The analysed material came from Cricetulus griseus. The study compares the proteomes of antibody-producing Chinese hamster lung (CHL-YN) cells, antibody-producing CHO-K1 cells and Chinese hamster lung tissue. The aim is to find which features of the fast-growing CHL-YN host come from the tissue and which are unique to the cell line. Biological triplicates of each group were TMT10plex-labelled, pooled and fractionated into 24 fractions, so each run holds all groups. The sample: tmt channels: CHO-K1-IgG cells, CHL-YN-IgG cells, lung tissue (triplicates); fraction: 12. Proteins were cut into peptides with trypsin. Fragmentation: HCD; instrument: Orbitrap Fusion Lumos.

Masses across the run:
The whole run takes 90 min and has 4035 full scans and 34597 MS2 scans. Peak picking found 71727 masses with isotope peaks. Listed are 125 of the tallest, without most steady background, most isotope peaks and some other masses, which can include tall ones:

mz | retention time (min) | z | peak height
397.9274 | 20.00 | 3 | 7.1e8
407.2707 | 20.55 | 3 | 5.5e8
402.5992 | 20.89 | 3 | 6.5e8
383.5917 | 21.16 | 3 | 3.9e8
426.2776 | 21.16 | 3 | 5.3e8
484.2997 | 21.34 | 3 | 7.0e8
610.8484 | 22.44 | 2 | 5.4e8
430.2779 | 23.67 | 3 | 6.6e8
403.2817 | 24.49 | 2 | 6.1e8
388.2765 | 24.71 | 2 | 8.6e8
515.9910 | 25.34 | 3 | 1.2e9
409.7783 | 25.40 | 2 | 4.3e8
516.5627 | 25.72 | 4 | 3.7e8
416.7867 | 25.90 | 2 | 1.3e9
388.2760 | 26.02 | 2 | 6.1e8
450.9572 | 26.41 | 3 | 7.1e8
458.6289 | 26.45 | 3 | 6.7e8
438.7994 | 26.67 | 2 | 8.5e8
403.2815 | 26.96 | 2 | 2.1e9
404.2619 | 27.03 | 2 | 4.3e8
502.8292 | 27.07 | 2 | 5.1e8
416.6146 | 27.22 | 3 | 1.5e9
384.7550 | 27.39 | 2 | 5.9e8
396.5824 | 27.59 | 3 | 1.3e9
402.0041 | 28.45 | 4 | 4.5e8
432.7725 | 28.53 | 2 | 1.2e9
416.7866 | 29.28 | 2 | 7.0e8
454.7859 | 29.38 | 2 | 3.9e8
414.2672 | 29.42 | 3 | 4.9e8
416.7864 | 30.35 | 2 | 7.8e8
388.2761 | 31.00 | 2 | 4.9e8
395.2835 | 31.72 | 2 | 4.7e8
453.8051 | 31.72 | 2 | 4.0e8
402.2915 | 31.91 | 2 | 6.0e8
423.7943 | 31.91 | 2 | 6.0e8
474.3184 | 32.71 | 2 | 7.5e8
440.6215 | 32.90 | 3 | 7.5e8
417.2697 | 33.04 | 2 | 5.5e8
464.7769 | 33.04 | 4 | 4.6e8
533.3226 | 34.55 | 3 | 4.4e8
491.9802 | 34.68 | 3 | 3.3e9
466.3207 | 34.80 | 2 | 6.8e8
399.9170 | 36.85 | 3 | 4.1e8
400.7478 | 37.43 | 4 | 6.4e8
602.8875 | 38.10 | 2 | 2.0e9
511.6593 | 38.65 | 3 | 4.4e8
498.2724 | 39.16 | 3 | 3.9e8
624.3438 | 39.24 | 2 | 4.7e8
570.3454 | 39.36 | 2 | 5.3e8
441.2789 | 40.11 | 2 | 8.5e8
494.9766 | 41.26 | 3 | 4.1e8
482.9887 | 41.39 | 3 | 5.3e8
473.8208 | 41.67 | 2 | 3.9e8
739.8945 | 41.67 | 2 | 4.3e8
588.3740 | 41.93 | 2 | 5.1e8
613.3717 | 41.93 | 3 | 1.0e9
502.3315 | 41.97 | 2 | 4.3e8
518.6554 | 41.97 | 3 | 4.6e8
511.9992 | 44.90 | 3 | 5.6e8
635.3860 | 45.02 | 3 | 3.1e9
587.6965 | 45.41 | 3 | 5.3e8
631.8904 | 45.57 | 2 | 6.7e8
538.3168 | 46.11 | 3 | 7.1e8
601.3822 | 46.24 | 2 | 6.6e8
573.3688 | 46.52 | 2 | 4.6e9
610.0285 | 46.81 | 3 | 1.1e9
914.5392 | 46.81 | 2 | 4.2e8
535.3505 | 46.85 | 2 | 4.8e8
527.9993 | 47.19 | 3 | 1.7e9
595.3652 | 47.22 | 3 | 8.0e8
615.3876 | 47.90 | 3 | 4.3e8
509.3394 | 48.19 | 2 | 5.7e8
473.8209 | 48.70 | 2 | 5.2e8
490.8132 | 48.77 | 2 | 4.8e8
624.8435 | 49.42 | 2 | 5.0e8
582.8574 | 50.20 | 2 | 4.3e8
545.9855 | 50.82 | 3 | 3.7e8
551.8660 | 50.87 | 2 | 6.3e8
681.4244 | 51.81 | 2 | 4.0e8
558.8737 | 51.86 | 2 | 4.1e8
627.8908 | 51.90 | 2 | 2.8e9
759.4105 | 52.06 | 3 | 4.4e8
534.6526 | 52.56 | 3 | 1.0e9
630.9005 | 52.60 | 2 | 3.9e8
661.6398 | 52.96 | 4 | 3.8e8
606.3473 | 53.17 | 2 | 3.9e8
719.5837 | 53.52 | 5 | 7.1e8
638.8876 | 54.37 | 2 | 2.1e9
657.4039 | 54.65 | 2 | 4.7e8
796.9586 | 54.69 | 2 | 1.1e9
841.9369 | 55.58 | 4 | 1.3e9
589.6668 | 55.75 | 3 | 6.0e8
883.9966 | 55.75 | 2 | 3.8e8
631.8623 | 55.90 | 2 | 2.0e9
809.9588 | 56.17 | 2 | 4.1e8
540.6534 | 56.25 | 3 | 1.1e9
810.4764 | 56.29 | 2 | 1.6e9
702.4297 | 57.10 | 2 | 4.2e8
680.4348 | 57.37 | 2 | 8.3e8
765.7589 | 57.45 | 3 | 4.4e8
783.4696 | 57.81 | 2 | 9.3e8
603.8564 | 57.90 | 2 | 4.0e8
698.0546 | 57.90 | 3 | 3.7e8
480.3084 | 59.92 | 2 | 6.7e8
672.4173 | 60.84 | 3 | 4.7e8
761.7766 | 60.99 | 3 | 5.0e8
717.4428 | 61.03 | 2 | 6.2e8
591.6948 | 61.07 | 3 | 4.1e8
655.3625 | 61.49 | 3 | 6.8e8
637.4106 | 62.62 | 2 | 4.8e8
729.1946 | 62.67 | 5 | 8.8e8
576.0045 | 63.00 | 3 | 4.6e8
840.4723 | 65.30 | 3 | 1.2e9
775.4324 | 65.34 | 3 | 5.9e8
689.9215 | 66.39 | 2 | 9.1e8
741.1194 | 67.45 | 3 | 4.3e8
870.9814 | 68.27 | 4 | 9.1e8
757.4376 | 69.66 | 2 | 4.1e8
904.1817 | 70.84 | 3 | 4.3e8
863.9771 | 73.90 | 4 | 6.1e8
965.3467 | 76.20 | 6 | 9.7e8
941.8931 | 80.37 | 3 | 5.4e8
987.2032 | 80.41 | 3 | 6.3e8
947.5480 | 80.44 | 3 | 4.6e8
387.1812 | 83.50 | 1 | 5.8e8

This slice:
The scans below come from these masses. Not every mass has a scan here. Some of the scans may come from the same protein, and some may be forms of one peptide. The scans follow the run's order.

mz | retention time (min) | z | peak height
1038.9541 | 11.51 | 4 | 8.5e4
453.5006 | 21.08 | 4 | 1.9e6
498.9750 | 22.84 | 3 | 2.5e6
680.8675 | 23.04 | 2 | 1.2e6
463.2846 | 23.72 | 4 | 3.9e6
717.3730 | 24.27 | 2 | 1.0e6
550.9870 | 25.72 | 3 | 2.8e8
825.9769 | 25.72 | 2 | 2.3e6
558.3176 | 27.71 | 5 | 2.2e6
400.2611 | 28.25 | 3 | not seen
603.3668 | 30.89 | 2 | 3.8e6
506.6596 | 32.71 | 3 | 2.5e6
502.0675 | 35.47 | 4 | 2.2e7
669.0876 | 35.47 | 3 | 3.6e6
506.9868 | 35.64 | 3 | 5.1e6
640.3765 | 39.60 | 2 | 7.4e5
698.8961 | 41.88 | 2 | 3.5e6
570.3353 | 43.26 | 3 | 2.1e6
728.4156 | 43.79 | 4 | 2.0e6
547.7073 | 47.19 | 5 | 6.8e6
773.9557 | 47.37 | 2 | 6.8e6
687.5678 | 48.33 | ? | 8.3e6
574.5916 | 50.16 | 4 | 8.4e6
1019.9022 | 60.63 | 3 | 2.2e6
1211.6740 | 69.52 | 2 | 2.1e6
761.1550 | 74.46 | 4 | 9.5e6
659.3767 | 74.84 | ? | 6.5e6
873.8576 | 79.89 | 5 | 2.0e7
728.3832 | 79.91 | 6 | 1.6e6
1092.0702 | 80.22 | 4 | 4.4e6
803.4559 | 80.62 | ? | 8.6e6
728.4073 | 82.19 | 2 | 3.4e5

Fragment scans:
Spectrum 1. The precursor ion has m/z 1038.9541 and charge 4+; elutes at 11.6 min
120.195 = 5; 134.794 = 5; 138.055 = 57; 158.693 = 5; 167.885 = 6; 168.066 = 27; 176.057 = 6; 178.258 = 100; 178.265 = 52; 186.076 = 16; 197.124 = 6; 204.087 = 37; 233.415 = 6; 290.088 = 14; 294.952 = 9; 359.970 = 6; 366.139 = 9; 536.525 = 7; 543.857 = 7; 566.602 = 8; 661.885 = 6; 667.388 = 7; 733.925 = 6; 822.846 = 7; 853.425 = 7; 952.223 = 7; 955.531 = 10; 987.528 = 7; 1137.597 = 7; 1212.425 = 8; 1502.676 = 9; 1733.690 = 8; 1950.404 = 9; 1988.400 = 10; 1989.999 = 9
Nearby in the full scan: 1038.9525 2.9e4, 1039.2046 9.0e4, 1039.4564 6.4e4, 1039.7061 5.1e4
Sequence: not identified

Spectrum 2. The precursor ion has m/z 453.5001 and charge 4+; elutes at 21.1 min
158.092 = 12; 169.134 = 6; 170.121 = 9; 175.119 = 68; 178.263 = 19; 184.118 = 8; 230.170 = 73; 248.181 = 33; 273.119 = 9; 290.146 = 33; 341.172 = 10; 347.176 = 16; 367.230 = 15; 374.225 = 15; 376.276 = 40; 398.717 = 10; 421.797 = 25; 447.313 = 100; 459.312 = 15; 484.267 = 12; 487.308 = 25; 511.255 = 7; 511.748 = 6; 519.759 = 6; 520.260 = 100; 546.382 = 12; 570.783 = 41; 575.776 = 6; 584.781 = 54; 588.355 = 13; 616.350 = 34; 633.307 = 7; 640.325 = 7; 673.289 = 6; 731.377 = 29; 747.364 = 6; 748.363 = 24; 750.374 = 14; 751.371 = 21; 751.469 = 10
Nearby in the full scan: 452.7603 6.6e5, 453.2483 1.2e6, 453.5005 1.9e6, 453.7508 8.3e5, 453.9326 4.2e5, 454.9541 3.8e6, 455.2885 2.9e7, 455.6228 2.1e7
Sequence: (tmt)-HSADRQDEPVAK(tmt) - 99%
Protein: G-patch domain and KOW motifs-containing protein (Gpkow, G3HNC0)
Fragment annotation: b1^2 (184.12), intact tag (230.17), b7^3 (347.18), b1 (367.23), y1 (376.28), b5^2 (398.72), y2 (447.31), b7-H2O^2 (511.26), b7-NH3^2 (511.75), b7^2 (520.26), y3 (546.38), b8-H2O^2 (575.78), b8^2 (584.78), b9^2 (633.31), b4 (640.33)

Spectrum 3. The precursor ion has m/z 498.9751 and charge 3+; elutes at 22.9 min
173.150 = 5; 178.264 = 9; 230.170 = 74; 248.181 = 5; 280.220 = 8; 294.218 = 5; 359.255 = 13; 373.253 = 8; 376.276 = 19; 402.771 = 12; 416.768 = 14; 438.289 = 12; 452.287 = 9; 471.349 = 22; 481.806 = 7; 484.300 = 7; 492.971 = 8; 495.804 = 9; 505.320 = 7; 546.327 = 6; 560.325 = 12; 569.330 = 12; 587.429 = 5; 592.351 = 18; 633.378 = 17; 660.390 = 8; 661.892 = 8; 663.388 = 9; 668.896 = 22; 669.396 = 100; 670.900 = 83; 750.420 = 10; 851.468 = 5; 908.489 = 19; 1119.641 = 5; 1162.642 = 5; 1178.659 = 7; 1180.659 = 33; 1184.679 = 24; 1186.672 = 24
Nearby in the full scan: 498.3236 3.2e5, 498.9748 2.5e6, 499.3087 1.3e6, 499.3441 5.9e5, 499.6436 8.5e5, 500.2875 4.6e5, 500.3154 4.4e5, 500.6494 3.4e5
Sequence: (tmt)-K(tmt)GTSASEK(tmt) - 99%
Protein: Cysteine sulfinic acid decarboxylase (Csad, A0A8C2M516)
Fragment annotation: intact tag (230.17), b1^2 (294.22), b3^2 (373.25), y1 (376.28), b4^2 (416.77), b5^2 (452.29), precursor-H2O^3 (492.97), b6^2 (495.80), y2 (505.32), b7^2 (560.33), b1 (587.43), y3 (592.35), y4 (663.39), y5 (750.42), y6 (851.47), y7 (908.49), b7 (1119.64)

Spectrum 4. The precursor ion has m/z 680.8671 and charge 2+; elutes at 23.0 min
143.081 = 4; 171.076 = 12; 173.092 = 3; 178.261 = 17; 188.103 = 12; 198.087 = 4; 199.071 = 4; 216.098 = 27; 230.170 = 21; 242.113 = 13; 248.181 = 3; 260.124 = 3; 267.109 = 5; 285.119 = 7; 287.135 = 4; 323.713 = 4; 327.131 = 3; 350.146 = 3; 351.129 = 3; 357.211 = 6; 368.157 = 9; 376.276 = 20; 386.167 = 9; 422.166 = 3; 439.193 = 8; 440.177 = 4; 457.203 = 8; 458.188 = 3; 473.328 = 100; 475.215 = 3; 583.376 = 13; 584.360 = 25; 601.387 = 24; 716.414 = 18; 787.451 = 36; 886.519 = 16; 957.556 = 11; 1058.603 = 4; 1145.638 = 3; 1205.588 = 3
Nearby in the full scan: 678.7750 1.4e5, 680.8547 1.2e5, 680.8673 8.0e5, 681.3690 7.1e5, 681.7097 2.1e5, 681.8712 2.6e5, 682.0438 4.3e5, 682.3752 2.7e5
Sequence: NTSTAVADQPK(tmt) - 99%
Protein: Testin (Tes, G3H9I6)
Fragment annotation: internal TA (173.09), a2 (188.10), b2-H2O (198.09), b2-NH3 (199.07), b2 (216.10), intact tag (230.17), internal STA-H2O (242.11), internal STA (260.12), b3-H2O (285.12), y1 (376.28), b4-H2O (386.17), b5-H2O (457.20), b5-NH3 (458.19), y2 (473.33), b5 (475.22), y3-H2O (583.38), y3-NH3 (584.36), y3 (601.39), y4 (716.41), y5 (787.45), y6 (886.52), y7 (957.56), y8 (1058.60), y9 (1145.64)

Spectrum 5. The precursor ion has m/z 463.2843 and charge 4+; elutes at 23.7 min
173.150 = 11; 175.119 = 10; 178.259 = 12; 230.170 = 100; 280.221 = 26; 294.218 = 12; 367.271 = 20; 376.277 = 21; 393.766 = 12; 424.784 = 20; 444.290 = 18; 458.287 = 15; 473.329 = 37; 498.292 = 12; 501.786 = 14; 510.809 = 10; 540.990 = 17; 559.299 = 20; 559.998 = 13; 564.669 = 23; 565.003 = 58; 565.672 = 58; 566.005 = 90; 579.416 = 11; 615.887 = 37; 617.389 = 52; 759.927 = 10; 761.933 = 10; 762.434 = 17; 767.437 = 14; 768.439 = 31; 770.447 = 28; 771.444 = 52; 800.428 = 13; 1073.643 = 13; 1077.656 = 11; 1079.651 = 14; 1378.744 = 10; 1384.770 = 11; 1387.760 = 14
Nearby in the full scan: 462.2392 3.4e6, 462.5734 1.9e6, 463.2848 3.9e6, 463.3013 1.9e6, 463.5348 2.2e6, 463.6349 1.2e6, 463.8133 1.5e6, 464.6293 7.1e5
Sequence: (tmt)-NK(tmt)EGDDK(tmt)K(tmt) - 90%
Protein: Zinc finger RNA-binding protein (Zfr, A0A9J7JD48)
Fragment annotation: intact tag (230.17), y2^2 (367.27), y1 (376.28), y3^2 (424.78), b5^2 (501.79), y5^2 (510.81), b6^2 (559.30)

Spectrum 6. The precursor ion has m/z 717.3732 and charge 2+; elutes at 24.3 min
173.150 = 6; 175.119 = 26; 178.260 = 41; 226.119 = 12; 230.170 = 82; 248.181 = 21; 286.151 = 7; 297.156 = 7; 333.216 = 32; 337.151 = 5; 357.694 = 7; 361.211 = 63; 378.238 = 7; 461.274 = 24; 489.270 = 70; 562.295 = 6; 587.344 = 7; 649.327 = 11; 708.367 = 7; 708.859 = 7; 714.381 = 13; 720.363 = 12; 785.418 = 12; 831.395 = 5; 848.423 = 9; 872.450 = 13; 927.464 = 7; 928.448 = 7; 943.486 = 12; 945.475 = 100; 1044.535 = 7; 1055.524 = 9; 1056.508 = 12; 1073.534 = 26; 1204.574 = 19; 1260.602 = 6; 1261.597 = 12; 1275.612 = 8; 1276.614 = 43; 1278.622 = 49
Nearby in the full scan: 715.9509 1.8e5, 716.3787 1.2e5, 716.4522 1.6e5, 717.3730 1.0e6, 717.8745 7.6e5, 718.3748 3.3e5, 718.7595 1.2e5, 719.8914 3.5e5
Sequence: (tmt)-MQPQASATSQR - 99%
Protein: SLAIN motif family, member 2 (Slain2, A0A8C2QDY7)
Fragment annotation: y1 (175.12), internal QP (226.12), intact tag (230.17), y2-NH3 (286.15), internal PQA (297.16), a1 (333.22), b1 (361.21), a2 (461.27), b2 (489.27), y5 (562.30), y6 (649.33), precursor-H2O^2 (708.37), precursor-NH3^2 (708.86), b4 (714.38), y7 (720.36), b5 (785.42), y8-NH3 (831.40), y8 (848.42), b6 (872.45), y9-H2O (927.46), y9-NH3 (928.45), b7 (943.49), y9 (945.48), b8 (1044.54), y10-H2O (1055.52), y10-NH3 (1056.51), y10 (1073.53)

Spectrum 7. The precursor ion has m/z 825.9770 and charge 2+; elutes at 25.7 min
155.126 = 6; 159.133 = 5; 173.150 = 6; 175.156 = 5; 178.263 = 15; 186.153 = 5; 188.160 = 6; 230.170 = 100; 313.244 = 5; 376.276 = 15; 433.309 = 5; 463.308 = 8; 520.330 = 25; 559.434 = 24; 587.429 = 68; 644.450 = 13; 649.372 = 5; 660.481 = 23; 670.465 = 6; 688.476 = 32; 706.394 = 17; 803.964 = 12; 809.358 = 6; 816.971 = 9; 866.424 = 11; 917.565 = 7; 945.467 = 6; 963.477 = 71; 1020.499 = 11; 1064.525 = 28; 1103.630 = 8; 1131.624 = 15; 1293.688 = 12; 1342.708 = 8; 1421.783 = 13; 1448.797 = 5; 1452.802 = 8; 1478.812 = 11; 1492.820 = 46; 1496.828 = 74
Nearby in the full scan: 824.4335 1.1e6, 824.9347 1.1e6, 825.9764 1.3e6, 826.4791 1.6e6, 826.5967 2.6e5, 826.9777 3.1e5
Sequence: (tmt)-K(tmt)TPC(cam)GEGSK(tmt) - 99%
Protein: Small ribosomal subunit protein uS10 (I79_017563, G3I2D3)
Fragment annotation: intact tag (230.17), y1 (376.28), y2 (463.31), y3 (520.33), a1 (559.43), b1 (587.43), y4 (649.37), a2 (660.48), b2-H2O (670.47), b2 (688.48), y5 (706.39), precursor-H2O^2 (816.97), y6 (866.42), y7-H2O (945.47), y7 (963.48), y8 (1064.53), a6 (1103.63), b6 (1131.62)

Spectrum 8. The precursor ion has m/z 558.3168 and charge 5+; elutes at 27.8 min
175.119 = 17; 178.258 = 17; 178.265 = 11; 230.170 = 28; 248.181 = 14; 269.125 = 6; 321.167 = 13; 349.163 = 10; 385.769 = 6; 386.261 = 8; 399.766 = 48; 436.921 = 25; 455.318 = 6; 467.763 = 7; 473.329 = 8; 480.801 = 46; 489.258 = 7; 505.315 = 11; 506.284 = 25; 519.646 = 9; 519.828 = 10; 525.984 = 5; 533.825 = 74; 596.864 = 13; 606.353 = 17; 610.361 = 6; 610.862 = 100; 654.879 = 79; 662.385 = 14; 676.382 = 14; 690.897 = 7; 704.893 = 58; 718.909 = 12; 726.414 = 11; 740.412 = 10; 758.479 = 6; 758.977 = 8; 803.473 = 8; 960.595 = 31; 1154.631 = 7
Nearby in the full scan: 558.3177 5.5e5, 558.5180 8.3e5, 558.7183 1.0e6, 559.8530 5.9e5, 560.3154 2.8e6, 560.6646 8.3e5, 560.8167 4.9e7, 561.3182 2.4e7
Sequence: (tmt)-GGPK(tmt)PGGGPGMGAPGGHPK(tmt)PPHR - 99%
Protein: Splicing factor proline/glutamine rich (polypyrimidine tract binding protein associated) (Sfpq, A0A8C2LX33)
Fragment annotation: y1 (175.12), intact tag (230.17), internal PGGG (269.13), internal PGGH (349.16), b4^2 (399.77), y10^3 (436.92), internal PK(tmt) (455.32), y6^2 (480.80), y4-NH3 (489.26), b7^2 (505.32), y4 (506.28), b8^2 (533.83), y9^2 (606.35), b10^2 (610.86), y10^2 (654.88), b11^2 (676.38), b12^2 (704.89), y12^2 (718.91), b13^2 (740.41), internal PGGHPK(tmt) (803.47), y6 (960.60)

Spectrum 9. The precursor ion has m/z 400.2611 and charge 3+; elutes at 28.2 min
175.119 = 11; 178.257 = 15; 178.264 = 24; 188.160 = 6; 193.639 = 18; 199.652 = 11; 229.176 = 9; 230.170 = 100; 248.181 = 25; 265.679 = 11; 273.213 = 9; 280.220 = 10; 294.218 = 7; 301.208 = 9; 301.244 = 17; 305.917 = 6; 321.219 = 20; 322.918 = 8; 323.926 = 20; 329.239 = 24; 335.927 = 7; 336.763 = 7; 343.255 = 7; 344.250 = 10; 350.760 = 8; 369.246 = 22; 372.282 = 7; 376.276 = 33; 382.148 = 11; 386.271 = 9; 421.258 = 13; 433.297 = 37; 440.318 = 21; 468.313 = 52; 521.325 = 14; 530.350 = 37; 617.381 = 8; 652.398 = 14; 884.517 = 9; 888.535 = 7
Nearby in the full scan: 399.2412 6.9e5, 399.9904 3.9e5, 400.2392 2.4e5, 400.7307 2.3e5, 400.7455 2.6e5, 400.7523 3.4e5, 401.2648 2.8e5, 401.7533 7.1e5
Sequence: (tmt)-RVPSPGK(tmt) - 99%
Protein: SLAIN motif family, member 2 (Slain2, A0A8C2QDY7)
Fragment annotation: b1^2 (193.64), intact tag (230.17), y3^2 (265.68), y1 (376.28), b1 (386.27), y2 (433.30), b2-NH3 (468.31), y3 (530.35), y4 (617.38), b4-NH3 (652.40)

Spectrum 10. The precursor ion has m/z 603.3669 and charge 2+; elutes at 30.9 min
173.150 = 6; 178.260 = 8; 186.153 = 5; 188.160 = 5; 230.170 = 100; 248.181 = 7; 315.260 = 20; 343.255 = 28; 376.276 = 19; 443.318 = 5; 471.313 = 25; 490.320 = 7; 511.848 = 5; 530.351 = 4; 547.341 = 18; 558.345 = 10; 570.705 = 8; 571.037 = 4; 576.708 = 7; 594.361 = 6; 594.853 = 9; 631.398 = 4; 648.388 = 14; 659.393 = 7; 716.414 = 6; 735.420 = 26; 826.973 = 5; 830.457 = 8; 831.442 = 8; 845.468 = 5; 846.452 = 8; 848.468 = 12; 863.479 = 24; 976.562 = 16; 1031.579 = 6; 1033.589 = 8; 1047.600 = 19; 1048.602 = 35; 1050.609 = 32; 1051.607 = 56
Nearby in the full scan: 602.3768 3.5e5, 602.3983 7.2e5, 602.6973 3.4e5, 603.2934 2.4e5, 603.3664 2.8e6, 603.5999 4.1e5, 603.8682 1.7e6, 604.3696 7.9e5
Sequence: (tmt)-LQSTGNK(tmt) - 99%
Protein: Zinc finger RNA-binding protein (Zfr, A0A9J7JD48)
Fragment annotation: intact tag (230.17), a1 (315.26), b1 (343.26), y1 (376.28), a2 (443.32), b2 (471.31), y2 (490.32), a3 (530.35), y3 (547.34), b3 (558.35), precursor-H2O^2 (594.36), precursor-NH3^2 (594.85), a4 (631.40), y4 (648.39), b4 (659.39), b5 (716.41), y5 (735.42), b6 (830.46), y6-H2O (845.47), y6-NH3 (846.45), y6 (863.48)

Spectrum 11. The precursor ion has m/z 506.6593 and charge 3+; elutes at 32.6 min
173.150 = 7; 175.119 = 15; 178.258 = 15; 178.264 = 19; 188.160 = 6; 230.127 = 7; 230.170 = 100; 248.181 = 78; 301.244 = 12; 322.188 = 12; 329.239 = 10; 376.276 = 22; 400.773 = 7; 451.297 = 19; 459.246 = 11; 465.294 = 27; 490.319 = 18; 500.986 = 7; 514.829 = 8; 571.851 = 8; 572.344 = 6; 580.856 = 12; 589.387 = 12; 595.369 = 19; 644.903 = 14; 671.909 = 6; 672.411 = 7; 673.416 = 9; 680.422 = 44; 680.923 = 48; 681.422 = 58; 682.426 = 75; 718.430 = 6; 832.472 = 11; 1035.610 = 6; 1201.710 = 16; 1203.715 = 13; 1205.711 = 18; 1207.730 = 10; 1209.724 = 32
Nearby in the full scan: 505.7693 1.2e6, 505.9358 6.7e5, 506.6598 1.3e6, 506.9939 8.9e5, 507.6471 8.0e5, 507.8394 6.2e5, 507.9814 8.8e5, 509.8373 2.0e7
Sequence: (tmt)-VK(tmt)NEVNK(tmt) - 99%
Protein: DNA polymerase (H671_xg20590, A0A061HZJ2)
Fragment annotation: intact tag (230.17), a1 (301.24), b1 (329.24), y1 (376.28), b3^2 (400.77), b4^2 (465.29), y2 (490.32), precursor-NH3^3 (500.99), b5^2 (514.83), b6^2 (571.85), y3 (589.39), y6^2 (595.37), y4 (718.43), y5 (832.47)

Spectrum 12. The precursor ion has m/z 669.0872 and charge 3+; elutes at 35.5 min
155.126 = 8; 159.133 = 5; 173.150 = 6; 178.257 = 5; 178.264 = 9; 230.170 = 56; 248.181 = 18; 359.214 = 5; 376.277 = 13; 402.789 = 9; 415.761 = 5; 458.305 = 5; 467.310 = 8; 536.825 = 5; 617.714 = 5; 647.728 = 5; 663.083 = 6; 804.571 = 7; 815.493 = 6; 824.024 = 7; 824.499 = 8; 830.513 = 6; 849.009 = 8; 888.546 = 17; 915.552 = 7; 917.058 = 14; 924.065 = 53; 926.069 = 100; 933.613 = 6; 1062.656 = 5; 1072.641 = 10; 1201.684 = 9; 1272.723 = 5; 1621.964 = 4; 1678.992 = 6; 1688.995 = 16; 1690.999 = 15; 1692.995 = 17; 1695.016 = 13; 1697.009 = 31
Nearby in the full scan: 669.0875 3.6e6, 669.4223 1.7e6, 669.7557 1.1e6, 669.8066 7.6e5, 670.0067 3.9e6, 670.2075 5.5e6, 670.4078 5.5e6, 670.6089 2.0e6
Sequence: (tmt)-EK(tmt)NLEEAK(tmt)K(tmt) - 99%
Protein: Asparagine--tRNA ligase, cytoplasmic (Nars1, A0A8C2NAQ1)
Fragment annotation: intact tag (230.17), b1 (359.21), y1 (376.28), y3^2 (402.79), b3^2 (415.76), y4-H2O^2 (458.31), y4^2 (467.31), b5^2 (536.83), precursor-H2O^3 (663.08), y3 (804.57), b8^2 (815.49), y8^2 (824.02), b3 (830.51), y4 (933.61), y5 (1062.66), b5 (1072.64), b6 (1201.68), b7 (1272.72)

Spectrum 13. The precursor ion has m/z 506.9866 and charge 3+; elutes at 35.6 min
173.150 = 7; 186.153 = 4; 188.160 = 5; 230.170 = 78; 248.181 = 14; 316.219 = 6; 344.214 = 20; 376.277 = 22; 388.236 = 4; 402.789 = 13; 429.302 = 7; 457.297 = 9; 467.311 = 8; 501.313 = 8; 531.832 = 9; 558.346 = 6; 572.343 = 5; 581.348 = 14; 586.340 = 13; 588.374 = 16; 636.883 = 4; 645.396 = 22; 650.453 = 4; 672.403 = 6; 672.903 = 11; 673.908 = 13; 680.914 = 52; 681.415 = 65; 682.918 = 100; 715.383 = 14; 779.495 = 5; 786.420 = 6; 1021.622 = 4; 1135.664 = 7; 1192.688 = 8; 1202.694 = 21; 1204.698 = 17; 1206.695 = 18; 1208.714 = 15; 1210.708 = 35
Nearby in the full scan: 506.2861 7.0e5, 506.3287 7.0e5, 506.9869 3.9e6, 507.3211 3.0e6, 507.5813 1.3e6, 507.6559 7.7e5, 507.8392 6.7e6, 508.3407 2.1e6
Against scan 12, the neutral mass is about 486.30 Da lighter. Recurring here: scan 12's y1, y3^2 and y4^2. Shifted by that mass, divided by the ion's charge: that scan's b3 to 344.21 (b1 here), b5 to 586.34 (b3 here), b6 to 715.38 (b4 here), b7 to 786.42 (b5 here), b8^2 to 572.34 (b6^2 here).
Sequence: (tmt)-NLEEAK(tmt)K(tmt) - 99%
Protein: Asparagine--tRNA ligase, cytoplasmic (Nars1, A0A8C2NAQ1)
Fragment annotation: intact tag (230.17), a1 (316.22), b1 (344.21), y1 (376.28), y3^2 (402.79), a2 (429.30), b2 (457.30), y4^2 (467.31), precursor-NH3^3 (501.31), y5^2 (531.83), a3 (558.35), b6^2 (572.34), b3 (586.34), y6^2 (588.37), b4 (715.38), b5 (786.42)

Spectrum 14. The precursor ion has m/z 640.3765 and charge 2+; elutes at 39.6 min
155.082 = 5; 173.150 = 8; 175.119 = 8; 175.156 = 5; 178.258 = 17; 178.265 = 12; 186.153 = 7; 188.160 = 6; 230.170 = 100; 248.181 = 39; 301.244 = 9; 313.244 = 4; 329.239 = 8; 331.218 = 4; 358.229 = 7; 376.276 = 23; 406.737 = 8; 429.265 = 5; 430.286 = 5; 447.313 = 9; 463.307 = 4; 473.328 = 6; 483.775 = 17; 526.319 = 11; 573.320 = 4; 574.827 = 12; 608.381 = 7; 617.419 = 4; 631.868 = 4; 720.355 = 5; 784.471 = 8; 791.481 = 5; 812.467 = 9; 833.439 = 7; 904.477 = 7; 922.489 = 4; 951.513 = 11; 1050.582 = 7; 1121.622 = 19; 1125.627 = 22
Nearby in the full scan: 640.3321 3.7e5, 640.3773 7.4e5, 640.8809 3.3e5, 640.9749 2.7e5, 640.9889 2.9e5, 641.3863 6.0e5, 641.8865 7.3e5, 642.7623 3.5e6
Sequence: (tmt)-VC(cam)SSGLAK(tmt) - 99%
Protein: Ribonuclease P protein subunit p14 (H671_1g3076, A0A061IIL5)
Fragment annotation: intact tag (230.17), a1 (301.24), b1 (329.24), y1 (376.28), y2-NH3 (430.29), y2 (447.31), y4 (617.42), precursor-NH3^2 (631.87), b5 (720.36), y6 (791.48), b6 (833.44), b7 (904.48), y7 (951.51)

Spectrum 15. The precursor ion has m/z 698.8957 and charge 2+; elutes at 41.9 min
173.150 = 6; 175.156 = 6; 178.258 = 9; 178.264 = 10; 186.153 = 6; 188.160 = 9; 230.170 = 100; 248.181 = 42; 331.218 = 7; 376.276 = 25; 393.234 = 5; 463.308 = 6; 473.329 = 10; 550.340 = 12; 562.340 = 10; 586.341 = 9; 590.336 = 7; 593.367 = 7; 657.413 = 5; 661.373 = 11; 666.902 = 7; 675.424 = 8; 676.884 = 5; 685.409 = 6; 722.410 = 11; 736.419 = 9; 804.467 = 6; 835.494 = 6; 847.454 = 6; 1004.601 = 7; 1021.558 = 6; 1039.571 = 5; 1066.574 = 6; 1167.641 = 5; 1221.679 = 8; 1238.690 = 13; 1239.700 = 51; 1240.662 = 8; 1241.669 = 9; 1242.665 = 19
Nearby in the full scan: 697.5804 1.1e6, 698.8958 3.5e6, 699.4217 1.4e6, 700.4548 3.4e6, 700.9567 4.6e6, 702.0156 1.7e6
Sequence: (tmt)-TTGTAWSSK(tmt) - 99%
Protein: G-patch domain and KOW motifs-containing protein (Gpkow, G3HNC0)
Fragment annotation: intact tag (230.17), b1 (331.22), y1 (376.28), y2 (463.31), y3 (550.34), a4 (562.34), b4 (590.34), b5 (661.37), y4 (736.42), b6 (847.45), y8 (1066.57)

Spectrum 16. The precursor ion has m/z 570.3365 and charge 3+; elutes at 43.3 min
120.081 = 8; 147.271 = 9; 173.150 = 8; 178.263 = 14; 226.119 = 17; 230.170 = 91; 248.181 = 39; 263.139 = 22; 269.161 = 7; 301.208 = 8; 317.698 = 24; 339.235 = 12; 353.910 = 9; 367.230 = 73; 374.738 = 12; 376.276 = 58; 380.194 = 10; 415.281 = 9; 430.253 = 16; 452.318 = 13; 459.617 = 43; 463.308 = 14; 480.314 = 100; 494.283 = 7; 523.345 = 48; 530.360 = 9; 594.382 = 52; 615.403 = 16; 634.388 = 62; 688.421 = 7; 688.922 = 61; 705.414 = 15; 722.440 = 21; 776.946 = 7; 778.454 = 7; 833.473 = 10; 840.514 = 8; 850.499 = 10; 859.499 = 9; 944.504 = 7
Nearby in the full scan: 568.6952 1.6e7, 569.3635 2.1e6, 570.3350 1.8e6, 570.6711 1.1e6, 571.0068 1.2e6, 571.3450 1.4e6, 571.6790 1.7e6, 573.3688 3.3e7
Sequence: (tmt)-HLPGPQQQAFK(tmt) - 99%
Protein: Cytochrome P450 (LOC100772358, A0A9J7K162)
Fragment annotation: imm F (120.08), internal PQ (226.12), intact tag (230.17), b4^2 (317.70), a1 (339.24), b1 (367.23), y1 (376.28), internal PGPQ (380.19), b6^2 (430.25), a2 (452.32), b2 (480.31), b7^2 (494.28), y2 (523.35), y3 (594.38), b4 (634.39), y4-NH3 (705.41), y4 (722.44), y5-NH3 (833.47), y5 (850.50), b6 (859.50)

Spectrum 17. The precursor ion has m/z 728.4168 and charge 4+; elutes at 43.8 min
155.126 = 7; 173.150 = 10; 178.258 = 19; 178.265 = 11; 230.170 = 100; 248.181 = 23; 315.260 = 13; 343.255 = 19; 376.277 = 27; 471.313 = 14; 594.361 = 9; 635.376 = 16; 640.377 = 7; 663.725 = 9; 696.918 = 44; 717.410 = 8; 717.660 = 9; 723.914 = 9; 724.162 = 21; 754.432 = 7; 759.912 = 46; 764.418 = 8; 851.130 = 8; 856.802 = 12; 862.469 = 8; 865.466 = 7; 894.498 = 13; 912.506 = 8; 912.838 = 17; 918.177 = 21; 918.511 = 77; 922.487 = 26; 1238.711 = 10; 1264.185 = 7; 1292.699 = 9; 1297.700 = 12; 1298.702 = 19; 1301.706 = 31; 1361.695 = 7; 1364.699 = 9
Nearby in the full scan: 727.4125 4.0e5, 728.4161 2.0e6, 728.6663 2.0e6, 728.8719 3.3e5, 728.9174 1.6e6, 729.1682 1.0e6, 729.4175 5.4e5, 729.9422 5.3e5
Compared with scan 10, the neutral mass is about 1704.92 Da heavier. Shared peaks include that scan's b1, b2 and y1.
Sequence: (tmt)-LQSTGNK(tmt)SEDLK(tmt)GTEC(cam)VK(tmt) - 99%
Protein: Zinc finger RNA-binding protein (Zfr, A0A9J7JD48)
Fragment annotation: intact tag (230.17), a1 (315.26), b1 (343.26), y1 (376.28), b2 (471.31), b7^2 (594.36), y3 (635.38), y7^2 (640.38), b12^3 (663.73), y8^2 (696.92), precursor-H2O^4 (723.91), precursor-NH3^4 (724.16), y9^2 (754.43), b10^2 (759.91), y4 (764.42), y17^3 (856.80), y11^2 (862.47), y5 (865.47), y6 (922.49)

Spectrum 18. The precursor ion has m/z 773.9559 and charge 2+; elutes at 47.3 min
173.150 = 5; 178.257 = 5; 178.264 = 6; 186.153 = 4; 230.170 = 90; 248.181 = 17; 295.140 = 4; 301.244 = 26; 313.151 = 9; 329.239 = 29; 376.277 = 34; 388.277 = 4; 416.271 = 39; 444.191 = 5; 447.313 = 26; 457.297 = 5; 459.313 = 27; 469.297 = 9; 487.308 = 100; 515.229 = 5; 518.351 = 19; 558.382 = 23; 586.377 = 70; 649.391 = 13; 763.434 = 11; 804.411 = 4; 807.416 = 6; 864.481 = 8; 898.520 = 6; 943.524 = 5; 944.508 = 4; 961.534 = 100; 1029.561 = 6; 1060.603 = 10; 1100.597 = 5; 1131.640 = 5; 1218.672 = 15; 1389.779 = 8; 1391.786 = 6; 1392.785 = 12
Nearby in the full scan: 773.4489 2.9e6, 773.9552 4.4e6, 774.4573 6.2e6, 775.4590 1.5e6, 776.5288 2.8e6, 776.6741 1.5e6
Sequence: (tmt)-VSAVPTNMAAK(tmt) - 99%
Protein: Zinc finger RNA-binding protein (Zfr, A0A9J7JD48)
Fragment annotation: intact tag (230.17), internal PTN-H2O (295.14), a1 (301.24), internal PTN (313.15), b1 (329.24), y1 (376.28), a2 (388.28), b2 (416.27), internal PTNM (444.19), y2 (447.31), a3 (459.31), b3-H2O (469.30), b3 (487.31), internal PTNMA (515.23), y3 (518.35), a4 (558.38), b4 (586.38), y4 (649.39), y5 (763.43), y6 (864.48), b7 (898.52), y7-H2O (943.52), y7-NH3 (944.51), y7 (961.53), b8 (1029.56), y8 (1060.60), b9 (1100.60), y9 (1131.64), y10 (1218.67)

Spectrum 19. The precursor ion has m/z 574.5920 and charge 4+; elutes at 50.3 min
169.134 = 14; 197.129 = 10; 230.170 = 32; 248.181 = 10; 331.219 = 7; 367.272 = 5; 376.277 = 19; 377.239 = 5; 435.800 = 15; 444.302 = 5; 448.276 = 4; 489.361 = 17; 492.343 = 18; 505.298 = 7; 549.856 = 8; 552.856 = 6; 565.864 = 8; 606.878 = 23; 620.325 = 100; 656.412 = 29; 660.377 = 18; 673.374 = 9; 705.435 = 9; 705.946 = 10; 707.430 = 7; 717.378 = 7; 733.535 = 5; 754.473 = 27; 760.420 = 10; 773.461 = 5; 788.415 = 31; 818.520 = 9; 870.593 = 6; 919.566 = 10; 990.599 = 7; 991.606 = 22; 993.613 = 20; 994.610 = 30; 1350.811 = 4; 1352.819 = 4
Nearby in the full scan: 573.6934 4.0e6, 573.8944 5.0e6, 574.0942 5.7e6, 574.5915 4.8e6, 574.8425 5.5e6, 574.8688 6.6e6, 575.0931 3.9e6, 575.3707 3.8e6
Sequence: (tmt)-FAGDPAPVVNDIHK(tmt)K(tmt) - 99%
Protein: Dystroglycan 1 (Dag1, A0A9J7K4Y0)
Fragment annotation: internal PV-CO (169.13), internal PV (197.13), intact tag (230.17), y2^2 (367.27), y1 (376.28), b1 (377.24), y3^2 (435.80), b2 (448.28), y4^2 (492.34), b3 (505.30), y5^2 (549.86), y6^2 (606.88), b4 (620.33), y7^2 (656.41), y8^2 (705.95), b5 (717.38), y2 (733.54), y9^2 (754.47), a6 (760.42), b6 (788.42), y3 (870.59)

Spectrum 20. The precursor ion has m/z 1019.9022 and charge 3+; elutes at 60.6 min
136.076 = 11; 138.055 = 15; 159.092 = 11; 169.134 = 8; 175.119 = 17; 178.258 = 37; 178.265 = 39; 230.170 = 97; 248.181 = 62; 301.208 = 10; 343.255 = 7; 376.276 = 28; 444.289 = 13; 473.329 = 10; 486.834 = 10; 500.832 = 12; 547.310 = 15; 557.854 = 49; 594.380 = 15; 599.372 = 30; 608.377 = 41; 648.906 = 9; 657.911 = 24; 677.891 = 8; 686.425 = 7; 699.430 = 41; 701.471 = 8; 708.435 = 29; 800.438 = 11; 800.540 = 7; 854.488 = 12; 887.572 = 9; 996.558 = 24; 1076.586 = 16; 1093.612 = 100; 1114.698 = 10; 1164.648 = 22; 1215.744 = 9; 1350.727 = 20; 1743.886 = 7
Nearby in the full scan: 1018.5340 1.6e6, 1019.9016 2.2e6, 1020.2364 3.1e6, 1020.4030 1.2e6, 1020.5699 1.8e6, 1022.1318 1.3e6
Sequence: (tmt)-K(tmt)NVSINTVTYEWAPPVQNQALAR - 99%
Protein: Testin (Tes, G3H9I6)
Fragment annotation: imm Y (136.08), imm W (159.09), y1 (175.12), intact tag (230.17), b4^2 (444.29), b5^2 (500.83), y10^2 (547.31), b6^2 (557.85), b7-H2O^2 (599.37), b7^2 (608.38), b8-H2O^2 (648.91), b8^2 (657.91), b9-H2O^2 (699.43), b2 (701.47), b9^2 (708.44), y7 (800.44), b3 (800.54), b11^2 (854.49), b4 (887.57), y9 (996.56), y10-NH3 (1076.59), y10 (1093.61), b6 (1114.70), y11 (1164.65), b7 (1215.74), y12 (1350.73), y15 (1743.89)

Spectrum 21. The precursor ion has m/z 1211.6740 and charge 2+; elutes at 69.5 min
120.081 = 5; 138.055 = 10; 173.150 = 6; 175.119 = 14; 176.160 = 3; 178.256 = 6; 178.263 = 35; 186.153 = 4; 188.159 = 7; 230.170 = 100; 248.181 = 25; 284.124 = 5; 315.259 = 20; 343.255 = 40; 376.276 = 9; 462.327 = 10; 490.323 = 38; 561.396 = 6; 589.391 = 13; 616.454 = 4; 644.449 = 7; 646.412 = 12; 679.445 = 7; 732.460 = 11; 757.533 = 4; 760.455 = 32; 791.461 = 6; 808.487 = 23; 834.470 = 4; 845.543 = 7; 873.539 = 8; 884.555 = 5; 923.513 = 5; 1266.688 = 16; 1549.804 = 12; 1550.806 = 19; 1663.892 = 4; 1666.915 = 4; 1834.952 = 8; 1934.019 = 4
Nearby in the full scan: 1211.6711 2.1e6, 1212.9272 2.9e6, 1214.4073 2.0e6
Sequence: (tmt)-LFVGNLPADITEDEFK(tmt)R - 99%
Protein: Splicing factor proline/glutamine rich (polypyrimidine tract binding protein associated) (Sfpq, A0A8C2LX33)
Fragment annotation: imm F (120.08), y1 (175.12), intact tag (230.17), internal PAD (284.12), a1 (315.26), b1 (343.26), a2 (462.33), b2 (490.32), a3 (561.40), b3 (589.39), b4 (646.41), y3 (679.45), a5 (732.46), b5 (760.46), y4-NH3 (791.46), y4 (808.49), a6 (845.54), b6 (873.54), y5 (923.51), y8 (1266.69), y11 (1549.80), y11+i (1550.81)

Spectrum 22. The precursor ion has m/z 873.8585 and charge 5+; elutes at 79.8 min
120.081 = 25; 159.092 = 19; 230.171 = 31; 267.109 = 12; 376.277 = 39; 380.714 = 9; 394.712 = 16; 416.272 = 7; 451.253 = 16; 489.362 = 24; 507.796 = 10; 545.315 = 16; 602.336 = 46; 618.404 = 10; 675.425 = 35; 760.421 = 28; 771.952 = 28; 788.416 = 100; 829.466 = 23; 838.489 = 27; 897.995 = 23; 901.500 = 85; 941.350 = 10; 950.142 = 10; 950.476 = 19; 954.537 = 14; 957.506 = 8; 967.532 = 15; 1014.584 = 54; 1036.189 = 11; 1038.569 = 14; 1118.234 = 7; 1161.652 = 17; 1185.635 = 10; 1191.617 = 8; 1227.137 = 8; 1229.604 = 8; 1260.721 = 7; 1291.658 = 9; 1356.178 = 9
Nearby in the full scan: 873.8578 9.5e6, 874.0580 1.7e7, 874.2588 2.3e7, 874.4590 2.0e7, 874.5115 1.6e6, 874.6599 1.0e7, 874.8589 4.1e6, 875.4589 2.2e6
Sequence: (tmt)-SVEGWILFVTGVHEEATEEDIHDK(tmt)FAEYGEIK(tmt) - 99%
Protein: RNA-binding protein 8A (Rbm8a, A0A9J7F3I2)
Fragment annotation: imm F (120.08), imm W (159.09), intact tag (230.17), internal HE (267.11), y1 (376.28), b2 (416.27), y2 (489.36), b3 (545.32), b4 (602.34), y3 (618.40), y4 (675.43), a5 (760.42), y9^2 (771.95), b5 (788.42), y10^2 (829.47), y5 (838.49), y11^2 (898.00), b6 (901.50), y20^3 (950.14), y20^3+i (950.48), y12^2 (954.54), y6 (967.53), b7 (1014.58), y7 (1038.57), b8 (1161.65), y8 (1185.64), y16^2 (1191.62), y17^2 (1227.14), b20^2 (1229.60), b9 (1260.72), y18^2 (1291.66), y19^2 (1356.18)

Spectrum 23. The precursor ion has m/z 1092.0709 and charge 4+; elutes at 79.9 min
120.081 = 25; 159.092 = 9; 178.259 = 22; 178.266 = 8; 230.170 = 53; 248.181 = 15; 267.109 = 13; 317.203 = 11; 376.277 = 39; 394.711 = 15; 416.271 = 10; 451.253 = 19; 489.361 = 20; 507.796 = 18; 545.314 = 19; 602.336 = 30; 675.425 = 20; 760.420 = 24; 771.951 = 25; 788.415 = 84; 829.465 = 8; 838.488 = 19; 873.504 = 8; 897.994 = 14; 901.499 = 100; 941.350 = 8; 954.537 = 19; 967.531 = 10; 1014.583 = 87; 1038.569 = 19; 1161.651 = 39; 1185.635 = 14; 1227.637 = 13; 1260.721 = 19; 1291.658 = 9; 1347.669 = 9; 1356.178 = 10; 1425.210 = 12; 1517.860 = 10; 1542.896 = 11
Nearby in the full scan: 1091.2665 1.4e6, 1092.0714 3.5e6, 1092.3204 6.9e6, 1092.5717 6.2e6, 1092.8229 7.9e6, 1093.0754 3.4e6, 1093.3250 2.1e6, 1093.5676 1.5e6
The same neutral mass as scan 22, in a different charge state and at about the same time. Recurring here: scan 22's y7, y8, y9^2, y10^2, y11^2, y12^2, y18^2 and y19^2.
Sequence: (tmt)-SVEGWILFVTGVHEEATEEDIHDK(tmt)FAEYGEIK(tmt) - 99%
Protein: RNA-binding protein 8A (Rbm8a, A0A9J7F3I2)
Fragment annotation: imm F (120.08), imm W (159.09), intact tag (230.17), internal HE (267.11), b1 (317.20), y1 (376.28), b2 (416.27), y2 (489.36), b3 (545.31), b4 (602.34), y4 (675.43), a5 (760.42), y9^2 (771.95), b5 (788.42), y10^2 (829.47), y5 (838.49), a6 (873.50), y11^2 (897.99), b6 (901.50), y12^2 (954.54), y6 (967.53), b7 (1014.58), y7 (1038.57), b8 (1161.65), y8 (1185.64), b9 (1260.72), y18^2 (1291.66), y19-NH3^2 (1347.67), y19^2 (1356.18), b12 (1517.86), y9 (1542.90)

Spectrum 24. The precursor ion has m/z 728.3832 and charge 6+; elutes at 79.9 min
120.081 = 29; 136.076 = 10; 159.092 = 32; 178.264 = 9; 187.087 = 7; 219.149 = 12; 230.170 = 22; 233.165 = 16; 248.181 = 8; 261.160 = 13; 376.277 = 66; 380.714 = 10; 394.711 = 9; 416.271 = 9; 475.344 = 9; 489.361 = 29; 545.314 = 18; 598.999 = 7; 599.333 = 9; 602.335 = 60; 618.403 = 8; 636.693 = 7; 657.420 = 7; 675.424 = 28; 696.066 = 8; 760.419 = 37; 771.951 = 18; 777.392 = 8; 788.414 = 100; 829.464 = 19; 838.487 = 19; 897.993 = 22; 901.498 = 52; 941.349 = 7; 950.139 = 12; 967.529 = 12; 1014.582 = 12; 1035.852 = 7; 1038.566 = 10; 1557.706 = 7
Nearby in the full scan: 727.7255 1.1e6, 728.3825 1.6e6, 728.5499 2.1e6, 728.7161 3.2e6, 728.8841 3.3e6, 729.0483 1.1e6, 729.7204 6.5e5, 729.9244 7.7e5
The same neutral mass as scan 22, in a different charge state and at about the same time. Shared peaks include scan 22's y4, y5, y6, y7, y9^2, y10^2, y11^2 and y20^3.
Sequence: (tmt)-SVEGWILFVTGVHEEATEEDIHDK(tmt)FAEYGEIK(tmt) - 99%
Protein: RNA-binding protein 8A (Rbm8a, A0A9J7F3I2)
Fragment annotation: imm F (120.08), imm Y (136.08), imm W (159.09), intact tag (230.17), internal LF-CO (233.17), internal LF (261.16), y1 (376.28), b2 (416.27), y2 (489.36), b3 (545.31), y11^3 (599.00), y11^3+i (599.33), b4 (602.34), y3 (618.40), y12^3 (636.69), y4-H2O (657.42), y4 (675.42), a5 (760.42), y9^2 (771.95), b5 (788.41), y10^2 (829.46), y5 (838.49), y11^2 (897.99), b6 (901.50), y20^3 (950.14), y6 (967.53), b7 (1014.58), y23^3 (1035.85), y7 (1038.57)

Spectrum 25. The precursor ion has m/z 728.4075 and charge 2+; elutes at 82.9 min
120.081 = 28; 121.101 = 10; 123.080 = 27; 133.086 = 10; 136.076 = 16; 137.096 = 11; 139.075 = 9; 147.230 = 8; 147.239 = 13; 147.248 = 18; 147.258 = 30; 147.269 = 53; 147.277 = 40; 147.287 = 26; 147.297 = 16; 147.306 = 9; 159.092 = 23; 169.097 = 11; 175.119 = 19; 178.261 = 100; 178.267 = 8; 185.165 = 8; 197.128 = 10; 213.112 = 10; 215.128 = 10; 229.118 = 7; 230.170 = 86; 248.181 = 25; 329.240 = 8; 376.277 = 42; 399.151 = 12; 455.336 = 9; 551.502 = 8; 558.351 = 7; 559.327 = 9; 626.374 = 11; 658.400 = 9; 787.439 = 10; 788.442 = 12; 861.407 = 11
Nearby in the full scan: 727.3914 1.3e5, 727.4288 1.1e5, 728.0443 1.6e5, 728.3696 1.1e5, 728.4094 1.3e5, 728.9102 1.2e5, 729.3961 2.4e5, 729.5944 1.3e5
Sequence: unassigned

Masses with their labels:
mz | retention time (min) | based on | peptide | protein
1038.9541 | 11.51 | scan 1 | no label | -
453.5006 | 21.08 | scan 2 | (tmt)-HSADRQDEPVAK(tmt) | Gpkow
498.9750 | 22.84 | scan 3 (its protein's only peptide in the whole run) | (tmt)-K(tmt)GTSASEK(tmt) | Csad (rests on one peptide)
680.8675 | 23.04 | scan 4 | NTSTAVADQPK(tmt) | Tes
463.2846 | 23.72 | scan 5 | (tmt)-NK(tmt)EGDDK(tmt)K(tmt) | Zfr
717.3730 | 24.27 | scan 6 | (tmt)-MQPQASATSQR | Slain2
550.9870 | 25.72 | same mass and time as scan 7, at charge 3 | (tmt)-K(tmt)TPC(cam)GEGSK(tmt) | Small ribosomal subunit protein uS10 (G3I2D3)
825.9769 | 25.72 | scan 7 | (tmt)-K(tmt)TPC(cam)GEGSK(tmt) | Small ribosomal subunit protein uS10 (G3I2D3)
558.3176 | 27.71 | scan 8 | (tmt)-GGPK(tmt)PGGGPGMGAPGGHPK(tmt)PPHR | Sfpq
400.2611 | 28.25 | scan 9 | (tmt)-RVPSPGK(tmt) | Slain2
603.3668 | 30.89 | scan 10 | (tmt)-LQSTGNK(tmt) | Zfr
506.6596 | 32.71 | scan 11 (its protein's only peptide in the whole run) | (tmt)-VK(tmt)NEVNK(tmt) | DNA polymerase (A0A061HZJ2) (rests on one peptide)
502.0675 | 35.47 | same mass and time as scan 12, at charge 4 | (tmt)-EK(tmt)NLEEAK(tmt)K(tmt) | Nars1
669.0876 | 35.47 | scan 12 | (tmt)-EK(tmt)NLEEAK(tmt)K(tmt) | Nars1
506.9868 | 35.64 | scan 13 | (tmt)-NLEEAK(tmt)K(tmt) | Nars1
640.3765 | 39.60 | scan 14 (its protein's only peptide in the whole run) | (tmt)-VC(cam)SSGLAK(tmt) | Ribonuclease P protein subunit p14 (A0A061IIL5) (rests on one peptide)
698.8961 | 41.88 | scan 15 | (tmt)-TTGTAWSSK(tmt) | Gpkow
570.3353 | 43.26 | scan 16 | (tmt)-HLPGPQQQAFK(tmt) | Cytochrome P450 (A0A9J7K162)
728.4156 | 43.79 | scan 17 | (tmt)-LQSTGNK(tmt)SEDLK(tmt)GTEC(cam)VK(tmt) | Zfr
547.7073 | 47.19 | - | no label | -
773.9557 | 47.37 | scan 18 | (tmt)-VSAVPTNMAAK(tmt) | Zfr
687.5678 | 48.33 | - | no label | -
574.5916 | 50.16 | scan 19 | (tmt)-FAGDPAPVVNDIHK(tmt)K(tmt) | Dag1
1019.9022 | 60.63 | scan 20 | (tmt)-K(tmt)NVSINTVTYEWAPPVQNQALAR | Tes
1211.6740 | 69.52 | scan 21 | (tmt)-LFVGNLPADITEDEFK(tmt)R | Sfpq
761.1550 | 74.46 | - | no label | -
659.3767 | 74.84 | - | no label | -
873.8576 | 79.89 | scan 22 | (tmt)-SVEGWILFVTGVHEEATEEDIHDK(tmt)FAEYGEIK(tmt) | Rbm8a
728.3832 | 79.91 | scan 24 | (tmt)-SVEGWILFVTGVHEEATEEDIHDK(tmt)FAEYGEIK(tmt) | Rbm8a
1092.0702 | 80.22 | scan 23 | (tmt)-SVEGWILFVTGVHEEATEEDIHDK(tmt)FAEYGEIK(tmt) | Rbm8a
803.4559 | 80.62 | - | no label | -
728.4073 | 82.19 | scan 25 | no label | -

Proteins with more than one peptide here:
- Scans 2 and 15: 2 peptides of G-patch domain and KOW motifs-containing protein (Gpkow, G3HNC0). These scans cover residues 314-322 and 343-354 of its 484 residues.
- Scans 4 and 20: 2 peptides of Testin (Tes, G3H9I6). These scans cover residues 102-124 and 213-223 of its 414 residues.
- Scans 5, 10, 17 and 18: 4 peptides of Zinc finger RNA-binding protein (Zfr, A0A9J7JD48). These scans cover residues 493-503, 518-535 and 778-785 of its 1082 residues.
- Scans 6 and 9: 2 peptides of SLAIN motif family, member 2 (Slain2, A0A8C2QDY7). These scans cover residues 448-458 and 480-486 of its 607 residues.
- Scans 8 and 21: 2 peptides of Splicing factor proline/glutamine rich (polypyrimidine tract binding protein associated) (Sfpq, A0A8C2LX33). These scans cover residues 210-232 and 295-311 of its 703 residues.
- Scans 12 and 13: 2 peptides of Asparagine--tRNA ligase, cytoplasmic (Nars1, A0A8C2NAQ1). These scans cover residues 103-111 of its 559 residues.